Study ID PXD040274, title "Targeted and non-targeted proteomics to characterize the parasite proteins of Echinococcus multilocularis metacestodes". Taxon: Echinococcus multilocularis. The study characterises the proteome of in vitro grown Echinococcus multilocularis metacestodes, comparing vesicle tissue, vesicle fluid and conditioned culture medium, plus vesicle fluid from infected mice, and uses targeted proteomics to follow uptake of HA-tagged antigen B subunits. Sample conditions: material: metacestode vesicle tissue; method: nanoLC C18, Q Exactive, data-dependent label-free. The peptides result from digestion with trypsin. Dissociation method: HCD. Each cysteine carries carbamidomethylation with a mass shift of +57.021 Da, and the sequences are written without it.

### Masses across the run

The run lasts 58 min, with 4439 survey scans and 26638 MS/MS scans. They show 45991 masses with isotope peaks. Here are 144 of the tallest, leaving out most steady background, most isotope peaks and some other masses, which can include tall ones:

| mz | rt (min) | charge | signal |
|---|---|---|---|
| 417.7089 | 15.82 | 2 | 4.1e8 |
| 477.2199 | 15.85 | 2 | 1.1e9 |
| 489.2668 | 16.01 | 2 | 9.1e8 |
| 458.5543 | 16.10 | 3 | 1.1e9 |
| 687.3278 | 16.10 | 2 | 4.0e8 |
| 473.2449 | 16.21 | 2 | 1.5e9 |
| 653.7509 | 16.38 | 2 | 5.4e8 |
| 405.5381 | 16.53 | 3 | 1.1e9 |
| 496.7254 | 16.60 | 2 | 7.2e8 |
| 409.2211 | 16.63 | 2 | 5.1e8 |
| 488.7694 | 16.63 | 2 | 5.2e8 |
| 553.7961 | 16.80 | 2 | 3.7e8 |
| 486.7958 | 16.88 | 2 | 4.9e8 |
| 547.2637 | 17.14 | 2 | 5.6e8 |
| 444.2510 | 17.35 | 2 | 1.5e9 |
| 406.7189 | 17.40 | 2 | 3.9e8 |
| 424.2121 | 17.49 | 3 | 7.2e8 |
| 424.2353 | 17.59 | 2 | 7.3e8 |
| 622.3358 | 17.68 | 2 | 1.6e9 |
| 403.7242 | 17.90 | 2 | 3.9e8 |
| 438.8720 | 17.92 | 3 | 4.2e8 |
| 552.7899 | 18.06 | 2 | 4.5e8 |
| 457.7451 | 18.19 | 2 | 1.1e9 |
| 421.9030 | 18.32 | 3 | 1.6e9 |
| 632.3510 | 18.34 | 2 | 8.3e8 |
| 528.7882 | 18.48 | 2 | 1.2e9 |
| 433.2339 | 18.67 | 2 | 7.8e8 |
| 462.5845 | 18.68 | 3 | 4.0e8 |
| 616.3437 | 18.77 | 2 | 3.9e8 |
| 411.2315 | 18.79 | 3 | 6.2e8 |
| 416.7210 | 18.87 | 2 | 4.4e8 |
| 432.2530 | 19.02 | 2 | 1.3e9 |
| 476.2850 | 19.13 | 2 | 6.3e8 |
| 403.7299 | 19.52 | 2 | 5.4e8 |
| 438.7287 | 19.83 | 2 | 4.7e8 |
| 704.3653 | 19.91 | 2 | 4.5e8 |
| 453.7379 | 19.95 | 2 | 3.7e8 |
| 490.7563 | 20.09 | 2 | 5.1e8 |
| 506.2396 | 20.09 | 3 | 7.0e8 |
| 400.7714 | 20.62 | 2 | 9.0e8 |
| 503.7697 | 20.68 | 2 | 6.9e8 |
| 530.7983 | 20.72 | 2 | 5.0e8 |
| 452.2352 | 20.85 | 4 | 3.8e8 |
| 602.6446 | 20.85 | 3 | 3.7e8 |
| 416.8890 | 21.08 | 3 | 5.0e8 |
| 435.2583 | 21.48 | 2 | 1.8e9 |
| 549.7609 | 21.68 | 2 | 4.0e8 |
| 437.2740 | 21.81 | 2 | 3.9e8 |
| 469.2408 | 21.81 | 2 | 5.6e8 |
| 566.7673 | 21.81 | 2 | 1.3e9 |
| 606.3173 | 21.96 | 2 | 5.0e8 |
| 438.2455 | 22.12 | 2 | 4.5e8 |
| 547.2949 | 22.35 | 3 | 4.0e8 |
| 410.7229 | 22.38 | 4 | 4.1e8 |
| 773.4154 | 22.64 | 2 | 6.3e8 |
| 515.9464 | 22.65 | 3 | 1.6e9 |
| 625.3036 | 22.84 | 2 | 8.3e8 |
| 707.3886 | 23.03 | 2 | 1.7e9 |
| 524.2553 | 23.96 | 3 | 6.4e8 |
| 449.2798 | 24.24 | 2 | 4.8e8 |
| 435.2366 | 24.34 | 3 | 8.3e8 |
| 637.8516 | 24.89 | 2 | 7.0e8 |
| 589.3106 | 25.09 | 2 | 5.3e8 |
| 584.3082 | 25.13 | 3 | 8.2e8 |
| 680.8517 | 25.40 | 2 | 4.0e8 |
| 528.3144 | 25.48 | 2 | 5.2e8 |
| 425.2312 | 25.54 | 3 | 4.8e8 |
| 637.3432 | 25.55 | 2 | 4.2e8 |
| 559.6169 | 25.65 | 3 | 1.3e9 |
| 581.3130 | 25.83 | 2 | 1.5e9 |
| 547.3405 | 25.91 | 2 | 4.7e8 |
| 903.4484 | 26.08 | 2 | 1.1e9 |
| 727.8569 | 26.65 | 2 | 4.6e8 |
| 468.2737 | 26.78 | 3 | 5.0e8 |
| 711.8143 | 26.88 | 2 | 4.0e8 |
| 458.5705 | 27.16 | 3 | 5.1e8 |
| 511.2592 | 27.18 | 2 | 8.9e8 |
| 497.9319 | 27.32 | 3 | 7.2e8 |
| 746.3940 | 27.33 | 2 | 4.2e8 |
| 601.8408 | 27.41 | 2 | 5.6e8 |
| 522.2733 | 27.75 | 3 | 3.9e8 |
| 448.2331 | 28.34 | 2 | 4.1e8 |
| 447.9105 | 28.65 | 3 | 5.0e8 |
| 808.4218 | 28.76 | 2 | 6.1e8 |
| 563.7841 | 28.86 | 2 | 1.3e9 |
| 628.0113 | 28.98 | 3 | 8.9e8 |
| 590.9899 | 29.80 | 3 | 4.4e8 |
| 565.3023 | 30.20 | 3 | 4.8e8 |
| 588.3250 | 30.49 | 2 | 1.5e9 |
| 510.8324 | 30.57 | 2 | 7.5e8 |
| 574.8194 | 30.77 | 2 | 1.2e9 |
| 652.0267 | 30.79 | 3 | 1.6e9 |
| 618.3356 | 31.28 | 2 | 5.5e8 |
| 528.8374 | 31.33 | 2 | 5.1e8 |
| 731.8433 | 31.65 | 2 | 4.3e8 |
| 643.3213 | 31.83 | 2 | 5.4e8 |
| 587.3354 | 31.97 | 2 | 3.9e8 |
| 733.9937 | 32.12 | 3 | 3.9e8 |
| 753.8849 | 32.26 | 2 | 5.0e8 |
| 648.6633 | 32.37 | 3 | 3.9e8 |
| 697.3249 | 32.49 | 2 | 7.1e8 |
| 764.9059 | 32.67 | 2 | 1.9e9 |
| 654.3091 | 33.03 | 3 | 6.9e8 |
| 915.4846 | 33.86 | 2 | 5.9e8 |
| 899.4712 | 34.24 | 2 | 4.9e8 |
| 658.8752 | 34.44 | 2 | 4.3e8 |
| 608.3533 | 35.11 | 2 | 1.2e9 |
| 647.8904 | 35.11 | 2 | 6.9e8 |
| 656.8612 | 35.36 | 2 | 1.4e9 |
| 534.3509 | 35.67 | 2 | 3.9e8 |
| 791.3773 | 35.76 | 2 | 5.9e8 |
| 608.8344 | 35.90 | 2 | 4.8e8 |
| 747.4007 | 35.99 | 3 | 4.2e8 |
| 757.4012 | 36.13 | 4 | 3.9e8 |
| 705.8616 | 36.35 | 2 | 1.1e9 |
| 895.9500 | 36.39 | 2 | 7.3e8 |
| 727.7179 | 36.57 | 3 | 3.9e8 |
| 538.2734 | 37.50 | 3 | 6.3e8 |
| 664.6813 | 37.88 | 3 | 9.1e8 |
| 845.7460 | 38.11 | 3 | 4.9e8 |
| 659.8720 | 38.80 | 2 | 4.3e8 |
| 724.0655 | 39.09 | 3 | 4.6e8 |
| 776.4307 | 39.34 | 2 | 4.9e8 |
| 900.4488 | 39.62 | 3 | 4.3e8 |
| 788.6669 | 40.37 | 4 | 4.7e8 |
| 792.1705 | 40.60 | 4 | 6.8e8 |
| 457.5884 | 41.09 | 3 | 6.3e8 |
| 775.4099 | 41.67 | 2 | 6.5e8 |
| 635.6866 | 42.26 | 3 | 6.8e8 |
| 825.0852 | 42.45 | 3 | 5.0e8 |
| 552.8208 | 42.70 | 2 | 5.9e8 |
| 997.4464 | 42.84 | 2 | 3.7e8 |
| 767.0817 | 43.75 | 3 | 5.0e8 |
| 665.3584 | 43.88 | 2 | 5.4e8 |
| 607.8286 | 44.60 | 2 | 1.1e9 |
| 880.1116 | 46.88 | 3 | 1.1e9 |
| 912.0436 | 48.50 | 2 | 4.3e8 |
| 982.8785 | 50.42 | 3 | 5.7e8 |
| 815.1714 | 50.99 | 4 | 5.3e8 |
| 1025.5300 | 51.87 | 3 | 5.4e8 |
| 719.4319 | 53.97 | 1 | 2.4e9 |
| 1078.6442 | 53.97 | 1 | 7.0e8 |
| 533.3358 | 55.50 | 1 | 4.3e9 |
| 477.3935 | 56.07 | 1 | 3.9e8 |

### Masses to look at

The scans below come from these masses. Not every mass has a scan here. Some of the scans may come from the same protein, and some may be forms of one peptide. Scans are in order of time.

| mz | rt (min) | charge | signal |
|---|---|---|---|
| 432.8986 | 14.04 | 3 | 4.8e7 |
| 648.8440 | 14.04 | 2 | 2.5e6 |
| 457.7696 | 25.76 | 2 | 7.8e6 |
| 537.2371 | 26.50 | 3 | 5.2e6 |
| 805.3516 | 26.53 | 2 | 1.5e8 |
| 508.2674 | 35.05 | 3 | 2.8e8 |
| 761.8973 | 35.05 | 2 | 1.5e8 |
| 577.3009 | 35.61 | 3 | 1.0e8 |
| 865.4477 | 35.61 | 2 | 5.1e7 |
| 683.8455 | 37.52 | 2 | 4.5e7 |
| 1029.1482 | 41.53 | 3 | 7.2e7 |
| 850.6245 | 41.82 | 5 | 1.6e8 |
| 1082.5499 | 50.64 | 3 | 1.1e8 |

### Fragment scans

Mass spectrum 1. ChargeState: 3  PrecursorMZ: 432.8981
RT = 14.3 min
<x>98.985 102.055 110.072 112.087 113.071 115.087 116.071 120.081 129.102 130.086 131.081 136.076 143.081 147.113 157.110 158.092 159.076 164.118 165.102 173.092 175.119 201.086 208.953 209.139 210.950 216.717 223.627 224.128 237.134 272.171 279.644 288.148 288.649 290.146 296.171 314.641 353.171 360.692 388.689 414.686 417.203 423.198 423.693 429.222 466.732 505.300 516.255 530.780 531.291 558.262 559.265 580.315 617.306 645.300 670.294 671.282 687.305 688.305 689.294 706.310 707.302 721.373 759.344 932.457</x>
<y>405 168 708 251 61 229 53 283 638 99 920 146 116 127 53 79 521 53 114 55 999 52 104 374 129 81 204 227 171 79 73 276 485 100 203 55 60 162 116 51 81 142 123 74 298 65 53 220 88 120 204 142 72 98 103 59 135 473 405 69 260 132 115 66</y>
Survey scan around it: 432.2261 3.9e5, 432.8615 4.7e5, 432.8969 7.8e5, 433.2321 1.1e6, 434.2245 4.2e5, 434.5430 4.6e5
Fragment ions: 175.12: y1, 272.17: y2, 296.17: y4++, 360.69: y5++, 932.46: y7, 466.73: y7++, 530.78: y8++, 580.32: y9++, 237.13: b2, 157.11: y1-H2O, 158.09: y1-NH3, 209.14: a2, 102.06: imm. E, 110.07: imm. H, 112.09: imm. R-NH3, 136.08: imm. Y
Top hit: HVKPDEYRPR
Match confidence: 99%

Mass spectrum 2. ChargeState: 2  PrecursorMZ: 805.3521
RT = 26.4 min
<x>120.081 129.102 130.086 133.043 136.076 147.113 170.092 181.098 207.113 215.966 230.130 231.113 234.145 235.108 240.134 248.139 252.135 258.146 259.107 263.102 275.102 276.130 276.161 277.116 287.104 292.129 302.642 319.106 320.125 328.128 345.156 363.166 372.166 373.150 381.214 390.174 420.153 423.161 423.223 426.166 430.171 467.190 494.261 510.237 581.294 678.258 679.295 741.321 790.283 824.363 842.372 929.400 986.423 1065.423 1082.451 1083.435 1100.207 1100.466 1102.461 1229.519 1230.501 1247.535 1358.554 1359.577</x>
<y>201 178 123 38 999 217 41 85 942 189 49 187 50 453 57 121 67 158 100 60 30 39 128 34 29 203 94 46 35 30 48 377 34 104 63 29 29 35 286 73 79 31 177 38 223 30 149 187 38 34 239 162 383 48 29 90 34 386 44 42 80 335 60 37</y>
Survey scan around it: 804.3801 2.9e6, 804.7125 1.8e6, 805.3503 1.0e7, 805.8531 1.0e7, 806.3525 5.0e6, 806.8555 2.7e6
Fragment ions: 147.11: y1, 423.22: y3, 494.26: y4, 581.29: y5, 741.32: y6, 842.37: y7, 929.40: y8, 986.42: y9, 1100.47: y10, 1247.54: y11, 235.11: b2, 363.17: b3, 510.24: b4, 129.10: y1-H2O, 130.09: y1-NH3, 258.15: y2-H2O, 824.36: y7-H2O, 1082.45: y10-H2O, 1083.44: y10-NH3, 1229.52: y11-H2O, 1230.50: y11-NH3, 1358.55: y12-NH3, 679.30: y12-H2O++, 345.16: b3-H2O, 207.11: a2, 259.11: FE-H2O internal, 277.12: FE internal, 292.13: YQ internal, 319.11: CSA internal, 420.15: TCSA internal, 120.08: imm. F, 133.04: imm. C(cam), 136.08: imm. Y
Top hit: AYQFNGSTCSAFEK
Match confidence: 99%

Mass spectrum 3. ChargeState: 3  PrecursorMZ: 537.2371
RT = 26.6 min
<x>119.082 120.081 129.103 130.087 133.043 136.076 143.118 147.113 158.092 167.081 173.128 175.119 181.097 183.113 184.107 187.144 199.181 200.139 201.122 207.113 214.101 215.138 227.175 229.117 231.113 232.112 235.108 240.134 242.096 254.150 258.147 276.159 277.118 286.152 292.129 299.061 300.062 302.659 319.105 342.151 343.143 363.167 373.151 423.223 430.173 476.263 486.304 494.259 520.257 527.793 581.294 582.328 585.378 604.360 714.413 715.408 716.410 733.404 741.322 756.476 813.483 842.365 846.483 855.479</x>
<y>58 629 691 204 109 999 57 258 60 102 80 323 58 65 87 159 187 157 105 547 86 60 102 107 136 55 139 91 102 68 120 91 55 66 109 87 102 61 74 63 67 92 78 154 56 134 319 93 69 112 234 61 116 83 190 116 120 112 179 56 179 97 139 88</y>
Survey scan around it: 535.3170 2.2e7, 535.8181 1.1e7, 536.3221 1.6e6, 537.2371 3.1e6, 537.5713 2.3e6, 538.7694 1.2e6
The same neutral mass as scan 2, at another charge and at about the same time. The peaks in common include scan 2's b2, b3, y1, y3, y4, y5, y6 and y7.
Fragment ions: 147.11: y1, 276.16: y2, 423.22: y3, 494.26: y4, 581.29: y5, 741.32: y6, 842.37: y7, 235.11: b2, 363.17: b3, 129.10: y1-H2O, 130.09: y1-NH3, 258.15: y2-H2O, 207.11: a2, 319.11: CSA internal, 120.08: imm. F, 133.04: imm. C(cam), 136.08: imm. Y
Top hit: AYQFNGSTCSAFEK
Match confidence: 99%

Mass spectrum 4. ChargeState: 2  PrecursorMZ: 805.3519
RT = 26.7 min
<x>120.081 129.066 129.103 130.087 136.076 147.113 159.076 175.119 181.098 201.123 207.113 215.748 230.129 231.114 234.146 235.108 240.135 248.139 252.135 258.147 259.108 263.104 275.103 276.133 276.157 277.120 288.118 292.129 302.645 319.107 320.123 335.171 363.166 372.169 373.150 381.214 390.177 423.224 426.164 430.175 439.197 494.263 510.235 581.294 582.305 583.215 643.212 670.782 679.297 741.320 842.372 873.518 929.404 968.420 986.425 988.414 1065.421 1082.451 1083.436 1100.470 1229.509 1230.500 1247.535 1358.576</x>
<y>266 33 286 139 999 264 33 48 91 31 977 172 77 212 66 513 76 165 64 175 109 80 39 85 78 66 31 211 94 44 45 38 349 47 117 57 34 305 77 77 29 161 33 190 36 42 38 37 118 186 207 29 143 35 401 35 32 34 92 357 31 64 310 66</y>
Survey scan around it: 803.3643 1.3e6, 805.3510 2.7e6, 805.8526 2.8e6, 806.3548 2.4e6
Same neutral mass as scan 3, in a different charge state and at about the same time. Recurring here: scan 3's b3, y1, y2, y3, y4, y5, y6 and y7.
Fragment ions: 147.11: y1, 276.16: y2, 423.22: y3, 494.26: y4, 581.29: y5, 741.32: y6, 842.37: y7, 929.40: y8, 986.43: y9, 1100.47: y10, 1247.54: y11, 235.11: b2, 363.17: b3, 510.24: b4, 129.10: y1-H2O, 130.09: y1-NH3, 258.15: y2-H2O, 968.42: y9-H2O, 1082.45: y10-H2O, 1083.44: y10-NH3, 1230.50: y11-NH3, 1358.58: y12-NH3, 679.30: y12-H2O++, 207.11: a2, 335.17: a3, 159.08: SA internal, 248.14: QF-CO internal, 259.11: FE-H2O internal, 276.13: QF internal, 277.12: FE internal, 292.13: YQ internal, 319.11: CSA internal, 390.18: QFN internal, 439.20: YQF internal, 120.08: imm. F, 136.08: imm. Y
Top hit: AYQFNGSTCSAFEK
Match confidence: 99%

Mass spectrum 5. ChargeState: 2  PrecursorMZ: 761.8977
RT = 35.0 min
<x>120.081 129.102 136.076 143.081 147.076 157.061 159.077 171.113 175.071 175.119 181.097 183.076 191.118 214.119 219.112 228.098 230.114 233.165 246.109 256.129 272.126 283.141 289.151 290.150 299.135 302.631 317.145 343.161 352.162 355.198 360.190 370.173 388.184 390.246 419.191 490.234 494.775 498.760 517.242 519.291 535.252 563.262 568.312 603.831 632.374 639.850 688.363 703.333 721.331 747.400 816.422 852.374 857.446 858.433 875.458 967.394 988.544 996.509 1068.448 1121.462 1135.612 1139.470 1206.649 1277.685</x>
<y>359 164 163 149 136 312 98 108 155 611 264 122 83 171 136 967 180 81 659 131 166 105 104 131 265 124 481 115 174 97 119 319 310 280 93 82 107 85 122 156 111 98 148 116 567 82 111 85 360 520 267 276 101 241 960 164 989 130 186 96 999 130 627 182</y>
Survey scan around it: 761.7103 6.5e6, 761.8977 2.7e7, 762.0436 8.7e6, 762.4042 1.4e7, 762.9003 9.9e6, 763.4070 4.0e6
Fragment ions: 175.12: y1, 390.25: y3, 519.29: y4, 632.37: y5, 747.40: y6, 875.46: y7, 988.54: y8, 494.78: y8++, 1135.61: y9, 568.31: y9++, 1206.65: y10, 603.83: y10++, 1277.69: y11, 175.07: b2, 246.11: b3, 317.15: b4, 388.18: b5, 535.25: b6, 857.45: y7-H2O, 858.43: y7-NH3, 157.06: b2-H2O, 228.10: b3-H2O, 299.14: b4-H2O, 370.17: b5-H2O, 517.24: b6-H2O, 147.08: a2, 289.15: a4, 360.19: a5, 143.08: AA internal, 159.08: SA internal, 191.12: AF-CO internal, 214.12: AAA internal, 219.11: AF internal, 230.11: SAA internal, 290.15: AAF internal, 120.08: imm. F
Top hit: SSAAAFLQDLESKR
Match confidence: 99%

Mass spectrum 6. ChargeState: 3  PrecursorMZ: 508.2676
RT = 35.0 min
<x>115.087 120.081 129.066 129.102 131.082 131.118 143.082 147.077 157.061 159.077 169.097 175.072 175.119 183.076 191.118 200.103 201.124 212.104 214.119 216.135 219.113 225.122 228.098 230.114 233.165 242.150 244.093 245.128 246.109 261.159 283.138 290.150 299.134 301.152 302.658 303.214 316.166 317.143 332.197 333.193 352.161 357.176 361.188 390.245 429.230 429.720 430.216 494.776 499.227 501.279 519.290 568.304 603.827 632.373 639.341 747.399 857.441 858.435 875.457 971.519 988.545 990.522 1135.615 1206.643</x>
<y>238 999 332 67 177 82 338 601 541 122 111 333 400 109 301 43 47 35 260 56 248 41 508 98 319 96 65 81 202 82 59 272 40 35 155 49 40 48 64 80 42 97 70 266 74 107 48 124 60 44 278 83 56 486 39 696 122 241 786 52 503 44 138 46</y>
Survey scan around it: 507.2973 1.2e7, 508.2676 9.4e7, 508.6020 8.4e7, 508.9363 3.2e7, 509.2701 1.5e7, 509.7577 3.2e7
The same neutral mass as scan 5, at another charge and at about the same time. Recurring here: that scan's y6, y7, y8, y8++, y9, y9++, y10 and y10++.
Fragment ions: 175.12: y1, 303.21: y2, 390.25: y3, 519.29: y4, 632.37: y5, 747.40: y6, 875.46: y7, 988.55: y8, 494.78: y8++, 1135.62: y9, 568.30: y9++, 1206.64: y10, 603.83: y10++, 639.34: y11++, 175.07: b2, 246.11: b3, 317.14: b4, 501.28: y4-H2O, 857.44: y7-H2O, 858.44: y7-NH3, 429.23: y7-H2O++, 429.72: y7-NH3++, 971.52: y8-NH3, 157.06: b2-H2O, 228.10: b3-H2O, 299.13: b4-H2O, 147.08: a2, 115.09: AA-CO internal, 131.08: SA-CO internal, 143.08: AA internal, 159.08: SA internal, 191.12: AF-CO internal, 212.10: SAA-H2O internal, 214.12: AAA internal, 216.14: SK internal, 219.11: AF internal, 230.11: SAA internal, 233.17: FL-CO internal, 242.15: LQ internal, 244.09: QD internal, 261.16: FL internal, 290.15: AAF internal, 301.15: SAAA internal, 332.20: AFL internal, 357.18: LQD internal, 361.19: AAAF internal, 120.08: imm. F
Top hit: SSAAAFLQDLESKR
Match confidence: 99%

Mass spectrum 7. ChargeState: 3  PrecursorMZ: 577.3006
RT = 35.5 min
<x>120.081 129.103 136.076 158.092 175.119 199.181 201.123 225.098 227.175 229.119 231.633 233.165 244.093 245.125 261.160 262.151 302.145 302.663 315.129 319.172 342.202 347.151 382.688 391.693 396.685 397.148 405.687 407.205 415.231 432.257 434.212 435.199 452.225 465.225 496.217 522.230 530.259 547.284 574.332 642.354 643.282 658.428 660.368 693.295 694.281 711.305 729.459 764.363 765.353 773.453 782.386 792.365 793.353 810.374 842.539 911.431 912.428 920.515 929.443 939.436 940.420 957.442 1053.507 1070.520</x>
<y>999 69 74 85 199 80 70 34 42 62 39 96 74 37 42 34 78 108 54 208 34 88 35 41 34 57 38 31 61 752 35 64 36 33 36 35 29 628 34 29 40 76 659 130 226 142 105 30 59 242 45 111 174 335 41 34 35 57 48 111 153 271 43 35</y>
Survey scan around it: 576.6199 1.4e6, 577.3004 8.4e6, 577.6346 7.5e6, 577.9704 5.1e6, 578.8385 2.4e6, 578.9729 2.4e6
Fragment ions: 175.12: y1, 262.15: y2, 319.17: y3, 432.26: y4, 547.28: y5, 660.37: y6, 773.45: y7, 920.52: y8, 452.23: b4, 711.31: b7, 810.37: b8, 405.69: b8++, 957.44: b9, 1070.52: b10, 158.09: y1-NH3, 245.13: y2-NH3, 302.15: y3-NH3, 415.23: y4-NH3, 530.26: y5-NH3, 642.35: y6-H2O, 434.21: b4-H2O, 435.20: b4-NH3, 522.23: b5-NH3, 693.30: b7-H2O, 694.28: b7-NH3, 347.15: b7-H2O++, 792.37: b8-H2O, 793.35: b8-NH3, 396.69: b8-H2O++, 939.44: b9-H2O, 940.42: b9-NH3, 1053.51: b10-NH3, 929.44: a9, 199.18: IL-CO internal, 201.12: LD-CO internal, 225.10: HS internal, 227.18: IL internal, 229.12: LD internal, 233.17: FI-CO internal, 261.16: FI internal, 342.20: ILD internal, 397.15: HSGD internal, 120.08: imm. F
Top hit: QSVHSGDVFILDLGSR
Match confidence: 99%

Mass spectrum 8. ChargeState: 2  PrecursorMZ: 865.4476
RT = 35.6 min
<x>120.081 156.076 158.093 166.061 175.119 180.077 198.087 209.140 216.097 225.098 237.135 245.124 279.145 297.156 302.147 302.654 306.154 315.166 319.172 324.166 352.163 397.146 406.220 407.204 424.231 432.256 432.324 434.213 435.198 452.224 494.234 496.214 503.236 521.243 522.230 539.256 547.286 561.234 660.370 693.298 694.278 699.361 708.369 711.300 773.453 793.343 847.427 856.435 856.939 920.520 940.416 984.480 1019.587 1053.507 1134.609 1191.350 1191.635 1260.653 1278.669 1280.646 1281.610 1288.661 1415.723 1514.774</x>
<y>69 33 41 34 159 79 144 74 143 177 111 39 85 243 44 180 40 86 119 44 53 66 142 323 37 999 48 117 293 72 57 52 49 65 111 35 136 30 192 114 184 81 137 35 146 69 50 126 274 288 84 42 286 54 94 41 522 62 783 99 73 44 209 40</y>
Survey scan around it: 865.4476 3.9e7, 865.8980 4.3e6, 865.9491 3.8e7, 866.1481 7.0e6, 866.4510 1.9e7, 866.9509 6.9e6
The same neutral mass as scan 7, at another charge and at about the same time. Recurring here: that scan's b7, y1, y3, y4, y5, y6, y7 and y8.
Fragment ions: 175.12: y1, 319.17: y3, 432.26: y4, 547.29: y5, 660.37: y6, 773.45: y7, 920.52: y8, 1019.59: y9, 1134.61: y10, 1191.64: y11, 1278.67: y12, 1415.72: y13, 708.37: y13++, 216.10: b2, 315.17: b3, 452.22: b4, 539.26: b5, 711.30: b7, 158.09: y1-NH3, 245.12: y2-NH3, 302.15: y3-NH3, 1260.65: y12-H2O, 699.36: y13-H2O++, 198.09: b2-H2O, 297.16: b3-H2O, 434.21: b4-H2O, 435.20: b4-NH3, 521.24: b5-H2O, 522.23: b5-NH3, 693.30: b7-H2O, 694.28: b7-NH3, 793.34: b8-NH3, 940.42: b9-NH3, 1053.51: b10-NH3, 1281.61: b12-NH3, 424.23: a4, 856.44: prec-H2O++, 856.94: prec-NH3++, 209.14: VH-CO internal, 225.10: HS internal, 237.14: VH internal, 306.15: SVH-H2O internal, 324.17: SVH internal, 397.15: HSGD internal, 120.08: imm. F
Top hit: QSVHSGDVFILDLGSR
Match confidence: 99%

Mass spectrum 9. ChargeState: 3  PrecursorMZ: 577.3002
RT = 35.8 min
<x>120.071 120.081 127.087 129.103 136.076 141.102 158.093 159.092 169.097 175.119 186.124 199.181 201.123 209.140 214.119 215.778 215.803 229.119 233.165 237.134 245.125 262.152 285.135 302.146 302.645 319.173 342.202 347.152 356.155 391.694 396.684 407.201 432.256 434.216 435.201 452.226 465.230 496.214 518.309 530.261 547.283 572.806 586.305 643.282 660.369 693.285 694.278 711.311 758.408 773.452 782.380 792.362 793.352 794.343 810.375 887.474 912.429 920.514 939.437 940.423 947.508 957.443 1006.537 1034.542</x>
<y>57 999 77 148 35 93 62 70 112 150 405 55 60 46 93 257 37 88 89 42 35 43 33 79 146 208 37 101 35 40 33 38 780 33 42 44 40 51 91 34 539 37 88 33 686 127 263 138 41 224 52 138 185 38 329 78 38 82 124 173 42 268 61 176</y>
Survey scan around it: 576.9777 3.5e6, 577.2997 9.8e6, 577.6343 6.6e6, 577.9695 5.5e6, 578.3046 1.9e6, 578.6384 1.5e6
Same precursor as scan 7 and at about the same time. The peaks in common include scan 7's y1, y2, y3, y4, y5, y6, y7 and y8.
Fragment ions: 175.12: y1, 262.15: y2, 319.17: y3, 432.26: y4, 547.28: y5, 660.37: y6, 773.45: y7, 920.51: y8, 452.23: b4, 711.31: b7, 356.16: b7++, 810.38: b8, 957.44: b9, 158.09: y1-NH3, 245.13: y2-NH3, 302.15: y3-NH3, 530.26: y5-NH3, 434.22: b4-H2O, 435.20: b4-NH3, 694.28: b7-NH3, 347.15: b7-H2O++, 792.36: b8-H2O, 793.35: b8-NH3, 396.68: b8-H2O++, 939.44: b9-H2O, 940.42: b9-NH3, 782.38: a8, 201.12: LD-CO internal, 209.14: VH-CO internal, 229.12: LD internal, 237.13: VH internal, 342.20: ILD internal, 120.08: imm. F
Top hit: QSVHSGDVFILDLGSR
Match confidence: 99%

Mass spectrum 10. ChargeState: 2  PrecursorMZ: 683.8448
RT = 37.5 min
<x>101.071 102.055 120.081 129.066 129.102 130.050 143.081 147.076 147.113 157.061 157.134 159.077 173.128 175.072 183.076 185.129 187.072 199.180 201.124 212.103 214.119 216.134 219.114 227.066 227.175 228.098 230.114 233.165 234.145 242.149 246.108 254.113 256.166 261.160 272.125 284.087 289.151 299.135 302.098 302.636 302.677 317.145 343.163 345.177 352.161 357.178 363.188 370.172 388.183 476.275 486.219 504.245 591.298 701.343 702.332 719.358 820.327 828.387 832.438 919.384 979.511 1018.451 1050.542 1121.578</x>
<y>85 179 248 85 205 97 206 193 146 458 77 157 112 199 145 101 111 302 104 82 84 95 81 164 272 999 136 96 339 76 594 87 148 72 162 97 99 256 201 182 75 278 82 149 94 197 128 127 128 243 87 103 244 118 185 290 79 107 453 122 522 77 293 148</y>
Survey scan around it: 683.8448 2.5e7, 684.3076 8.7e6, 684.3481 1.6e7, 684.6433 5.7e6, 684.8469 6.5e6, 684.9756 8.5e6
Relative to scan 5, this peptide measures about 156.11 Da lighter. The peaks in common include that scan's b2, b3, b4 and b5. Shifted by that mass: that scan's y3 to 234.15 (y2 here), y4 to 363.19 (y3 here), y5 to 476.28 (y4 here), y6 to 591.30 (y5 here), y7 to 719.36 (y6 here).
Fragment ions: 147.11: y1, 234.15: y2, 363.19: y3, 476.28: y4, 591.30: y5, 719.36: y6, 832.44: y7, 979.51: y8, 1050.54: y9, 1121.58: y10, 175.07: b2, 246.11: b3, 317.15: b4, 388.18: b5, 129.10: y1-H2O, 216.13: y2-H2O, 345.18: y3-H2O, 701.34: y6-H2O, 702.33: y6-NH3, 157.06: b2-H2O, 228.10: b3-H2O, 299.14: b4-H2O, 370.17: b5-H2O, 147.08: a2, 289.15: a4, 143.08: AA internal, 159.08: SA internal, 212.10: SAA-H2O internal, 214.12: AAA internal, 219.11: AF internal, 230.11: SAA internal, 233.17: FL-CO internal, 242.15: LQ internal, 261.16: FL internal, 357.18: LQD internal, 486.22: QDLE internal, 504.25: FLQD internal, 101.07: imm. Q, 102.06: imm. E, 120.08: imm. F
Top hit: SSAAAFLQDLESK
Match confidence: 99%

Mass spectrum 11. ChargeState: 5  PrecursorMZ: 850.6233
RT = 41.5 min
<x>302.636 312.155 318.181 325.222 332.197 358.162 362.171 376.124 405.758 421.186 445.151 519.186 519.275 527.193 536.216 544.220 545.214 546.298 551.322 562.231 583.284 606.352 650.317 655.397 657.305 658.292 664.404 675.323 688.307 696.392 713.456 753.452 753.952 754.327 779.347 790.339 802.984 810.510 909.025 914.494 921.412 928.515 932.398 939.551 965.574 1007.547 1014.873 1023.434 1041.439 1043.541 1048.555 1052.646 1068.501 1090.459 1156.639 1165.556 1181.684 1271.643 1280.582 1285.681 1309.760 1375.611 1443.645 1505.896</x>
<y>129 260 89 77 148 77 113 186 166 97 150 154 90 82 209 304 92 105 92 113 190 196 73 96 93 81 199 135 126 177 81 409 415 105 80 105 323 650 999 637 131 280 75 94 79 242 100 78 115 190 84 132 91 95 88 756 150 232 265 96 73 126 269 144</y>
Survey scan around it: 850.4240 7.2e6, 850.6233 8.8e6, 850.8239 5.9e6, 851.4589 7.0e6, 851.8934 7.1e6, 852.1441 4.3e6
Fragment ions: 713.46: y6, 810.51: y7, 405.76: y7++, 939.55: y8, 1052.65: y9, 1181.68: y10, 1309.76: y11, 655.40: y11++, 1505.90: y13, 753.45: y13++, 802.98: y14++, 909.03: y16++, 606.35: y16+++, 965.57: y17++, 376.12: b3, 562.23: b5, 675.32: b6, 790.34: b7, 445.15: b4-H2O, 544.22: b5-H2O, 657.31: b6-H2O, 658.29: b6-NH3, 312.16: PDV internal, 325.22: PVK internal, 358.16: LDE internal, 551.32: PPKEV internal, 664.40: PPKEVI internal, 696.39: PVKELE internal, 753.95: y13++ iso1
Top hit: CNTSVLDEADTPQDHEFWTALPDVPVKELEPPKEVIK at M+2
Match confidence: 85%

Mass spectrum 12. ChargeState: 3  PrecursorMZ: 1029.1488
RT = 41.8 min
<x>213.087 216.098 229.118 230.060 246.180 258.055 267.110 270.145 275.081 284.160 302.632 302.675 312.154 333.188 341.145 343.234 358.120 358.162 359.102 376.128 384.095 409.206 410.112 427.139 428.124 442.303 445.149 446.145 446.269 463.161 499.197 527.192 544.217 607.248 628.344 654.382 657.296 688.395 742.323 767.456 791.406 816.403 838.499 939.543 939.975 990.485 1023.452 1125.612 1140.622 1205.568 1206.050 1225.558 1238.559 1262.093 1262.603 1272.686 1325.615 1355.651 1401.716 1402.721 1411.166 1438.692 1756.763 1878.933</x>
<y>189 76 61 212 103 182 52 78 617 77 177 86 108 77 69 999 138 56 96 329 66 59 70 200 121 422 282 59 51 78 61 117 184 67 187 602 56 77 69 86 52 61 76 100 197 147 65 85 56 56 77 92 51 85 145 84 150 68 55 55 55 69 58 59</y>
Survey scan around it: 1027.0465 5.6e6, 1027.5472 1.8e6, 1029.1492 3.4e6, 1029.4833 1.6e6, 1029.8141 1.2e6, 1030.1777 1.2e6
Fragment ions: 246.18: y2, 343.23: y3, 442.30: y4, 654.38: y6, 767.46: y7, 838.50: y8, 939.54: y9, 1125.61: y10, 1272.69: y11, 1401.72: y12, 1878.93: y16, 939.98: y16++, 990.49: y17++, 1205.57: y21++, 1262.09: y22++, 275.08: b2, 376.13: b3, 463.16: b4, 628.34: y11-NH3++, 258.06: b2-NH3, 358.12: b3-H2O, 359.10: b3-NH3, 445.15: b4-H2O, 544.22: b5-H2O, 657.30: b6-H2O, 213.09: PD internal, 216.10: NT internal, 229.12: LD internal, 267.11: HE internal, 312.15: PDV internal, 341.15: PQD internal, 358.16: LDE internal, 409.21: PDVP internal, 607.25: PQDHE internal, 1262.60: y22++ iso1, 1402.72: y12 iso1
Top hit: CNTSVLDEADTPQDHEFWTALPDVPVK at M+1
Match confidence: 99%

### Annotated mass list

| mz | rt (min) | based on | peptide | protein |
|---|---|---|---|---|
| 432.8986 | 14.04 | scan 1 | HVKPDEYRPR | Actin modulator protein (A0A068Y8T5) |
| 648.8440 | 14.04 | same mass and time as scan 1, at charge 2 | HVKPDEYRPR | Actin modulator protein (A0A068Y8T5) |
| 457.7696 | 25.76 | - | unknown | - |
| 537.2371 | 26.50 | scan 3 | AYQFNGSTCSAFEK | Actin modulator protein (A0A068Y8T5) |
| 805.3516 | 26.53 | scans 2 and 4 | AYQFNGSTCSAFEK | Actin modulator protein (A0A068Y8T5) |
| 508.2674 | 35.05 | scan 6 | SSAAAFLQDLESKR | Actin modulator protein (A0A068Y8T5) |
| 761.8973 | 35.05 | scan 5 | SSAAAFLQDLESKR | Actin modulator protein (A0A068Y8T5) |
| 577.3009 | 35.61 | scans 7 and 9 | QSVHSGDVFILDLGSR | Actin modulator protein (A0A068Y8T5) |
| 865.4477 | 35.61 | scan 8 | QSVHSGDVFILDLGSR | Actin modulator protein (A0A068Y8T5) |
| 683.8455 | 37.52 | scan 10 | SSAAAFLQDLESK | Actin modulator protein (A0A068Y8T5) |
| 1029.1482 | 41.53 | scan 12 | CNTSVLDEADTPQDHEFWTALPDVPVK at M+1 | Actin modulator protein (A0A068Y8T5) |
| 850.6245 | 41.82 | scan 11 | CNTSVLDEADTPQDHEFWTALPDVPVKELEPPKEVIK at M+2 | Actin modulator protein (A0A068Y8T5) |
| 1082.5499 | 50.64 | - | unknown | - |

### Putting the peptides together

- Scans 1, 2, 3, 4, 5, 6, 7, 8, 9, 10, 11 and 12: 7 peptides of Actin modulator protein (EmuJ_000882500, A0A068Y8T5). These scans cover residues 202-211, 232-275 and 279-315 of its 408 residues.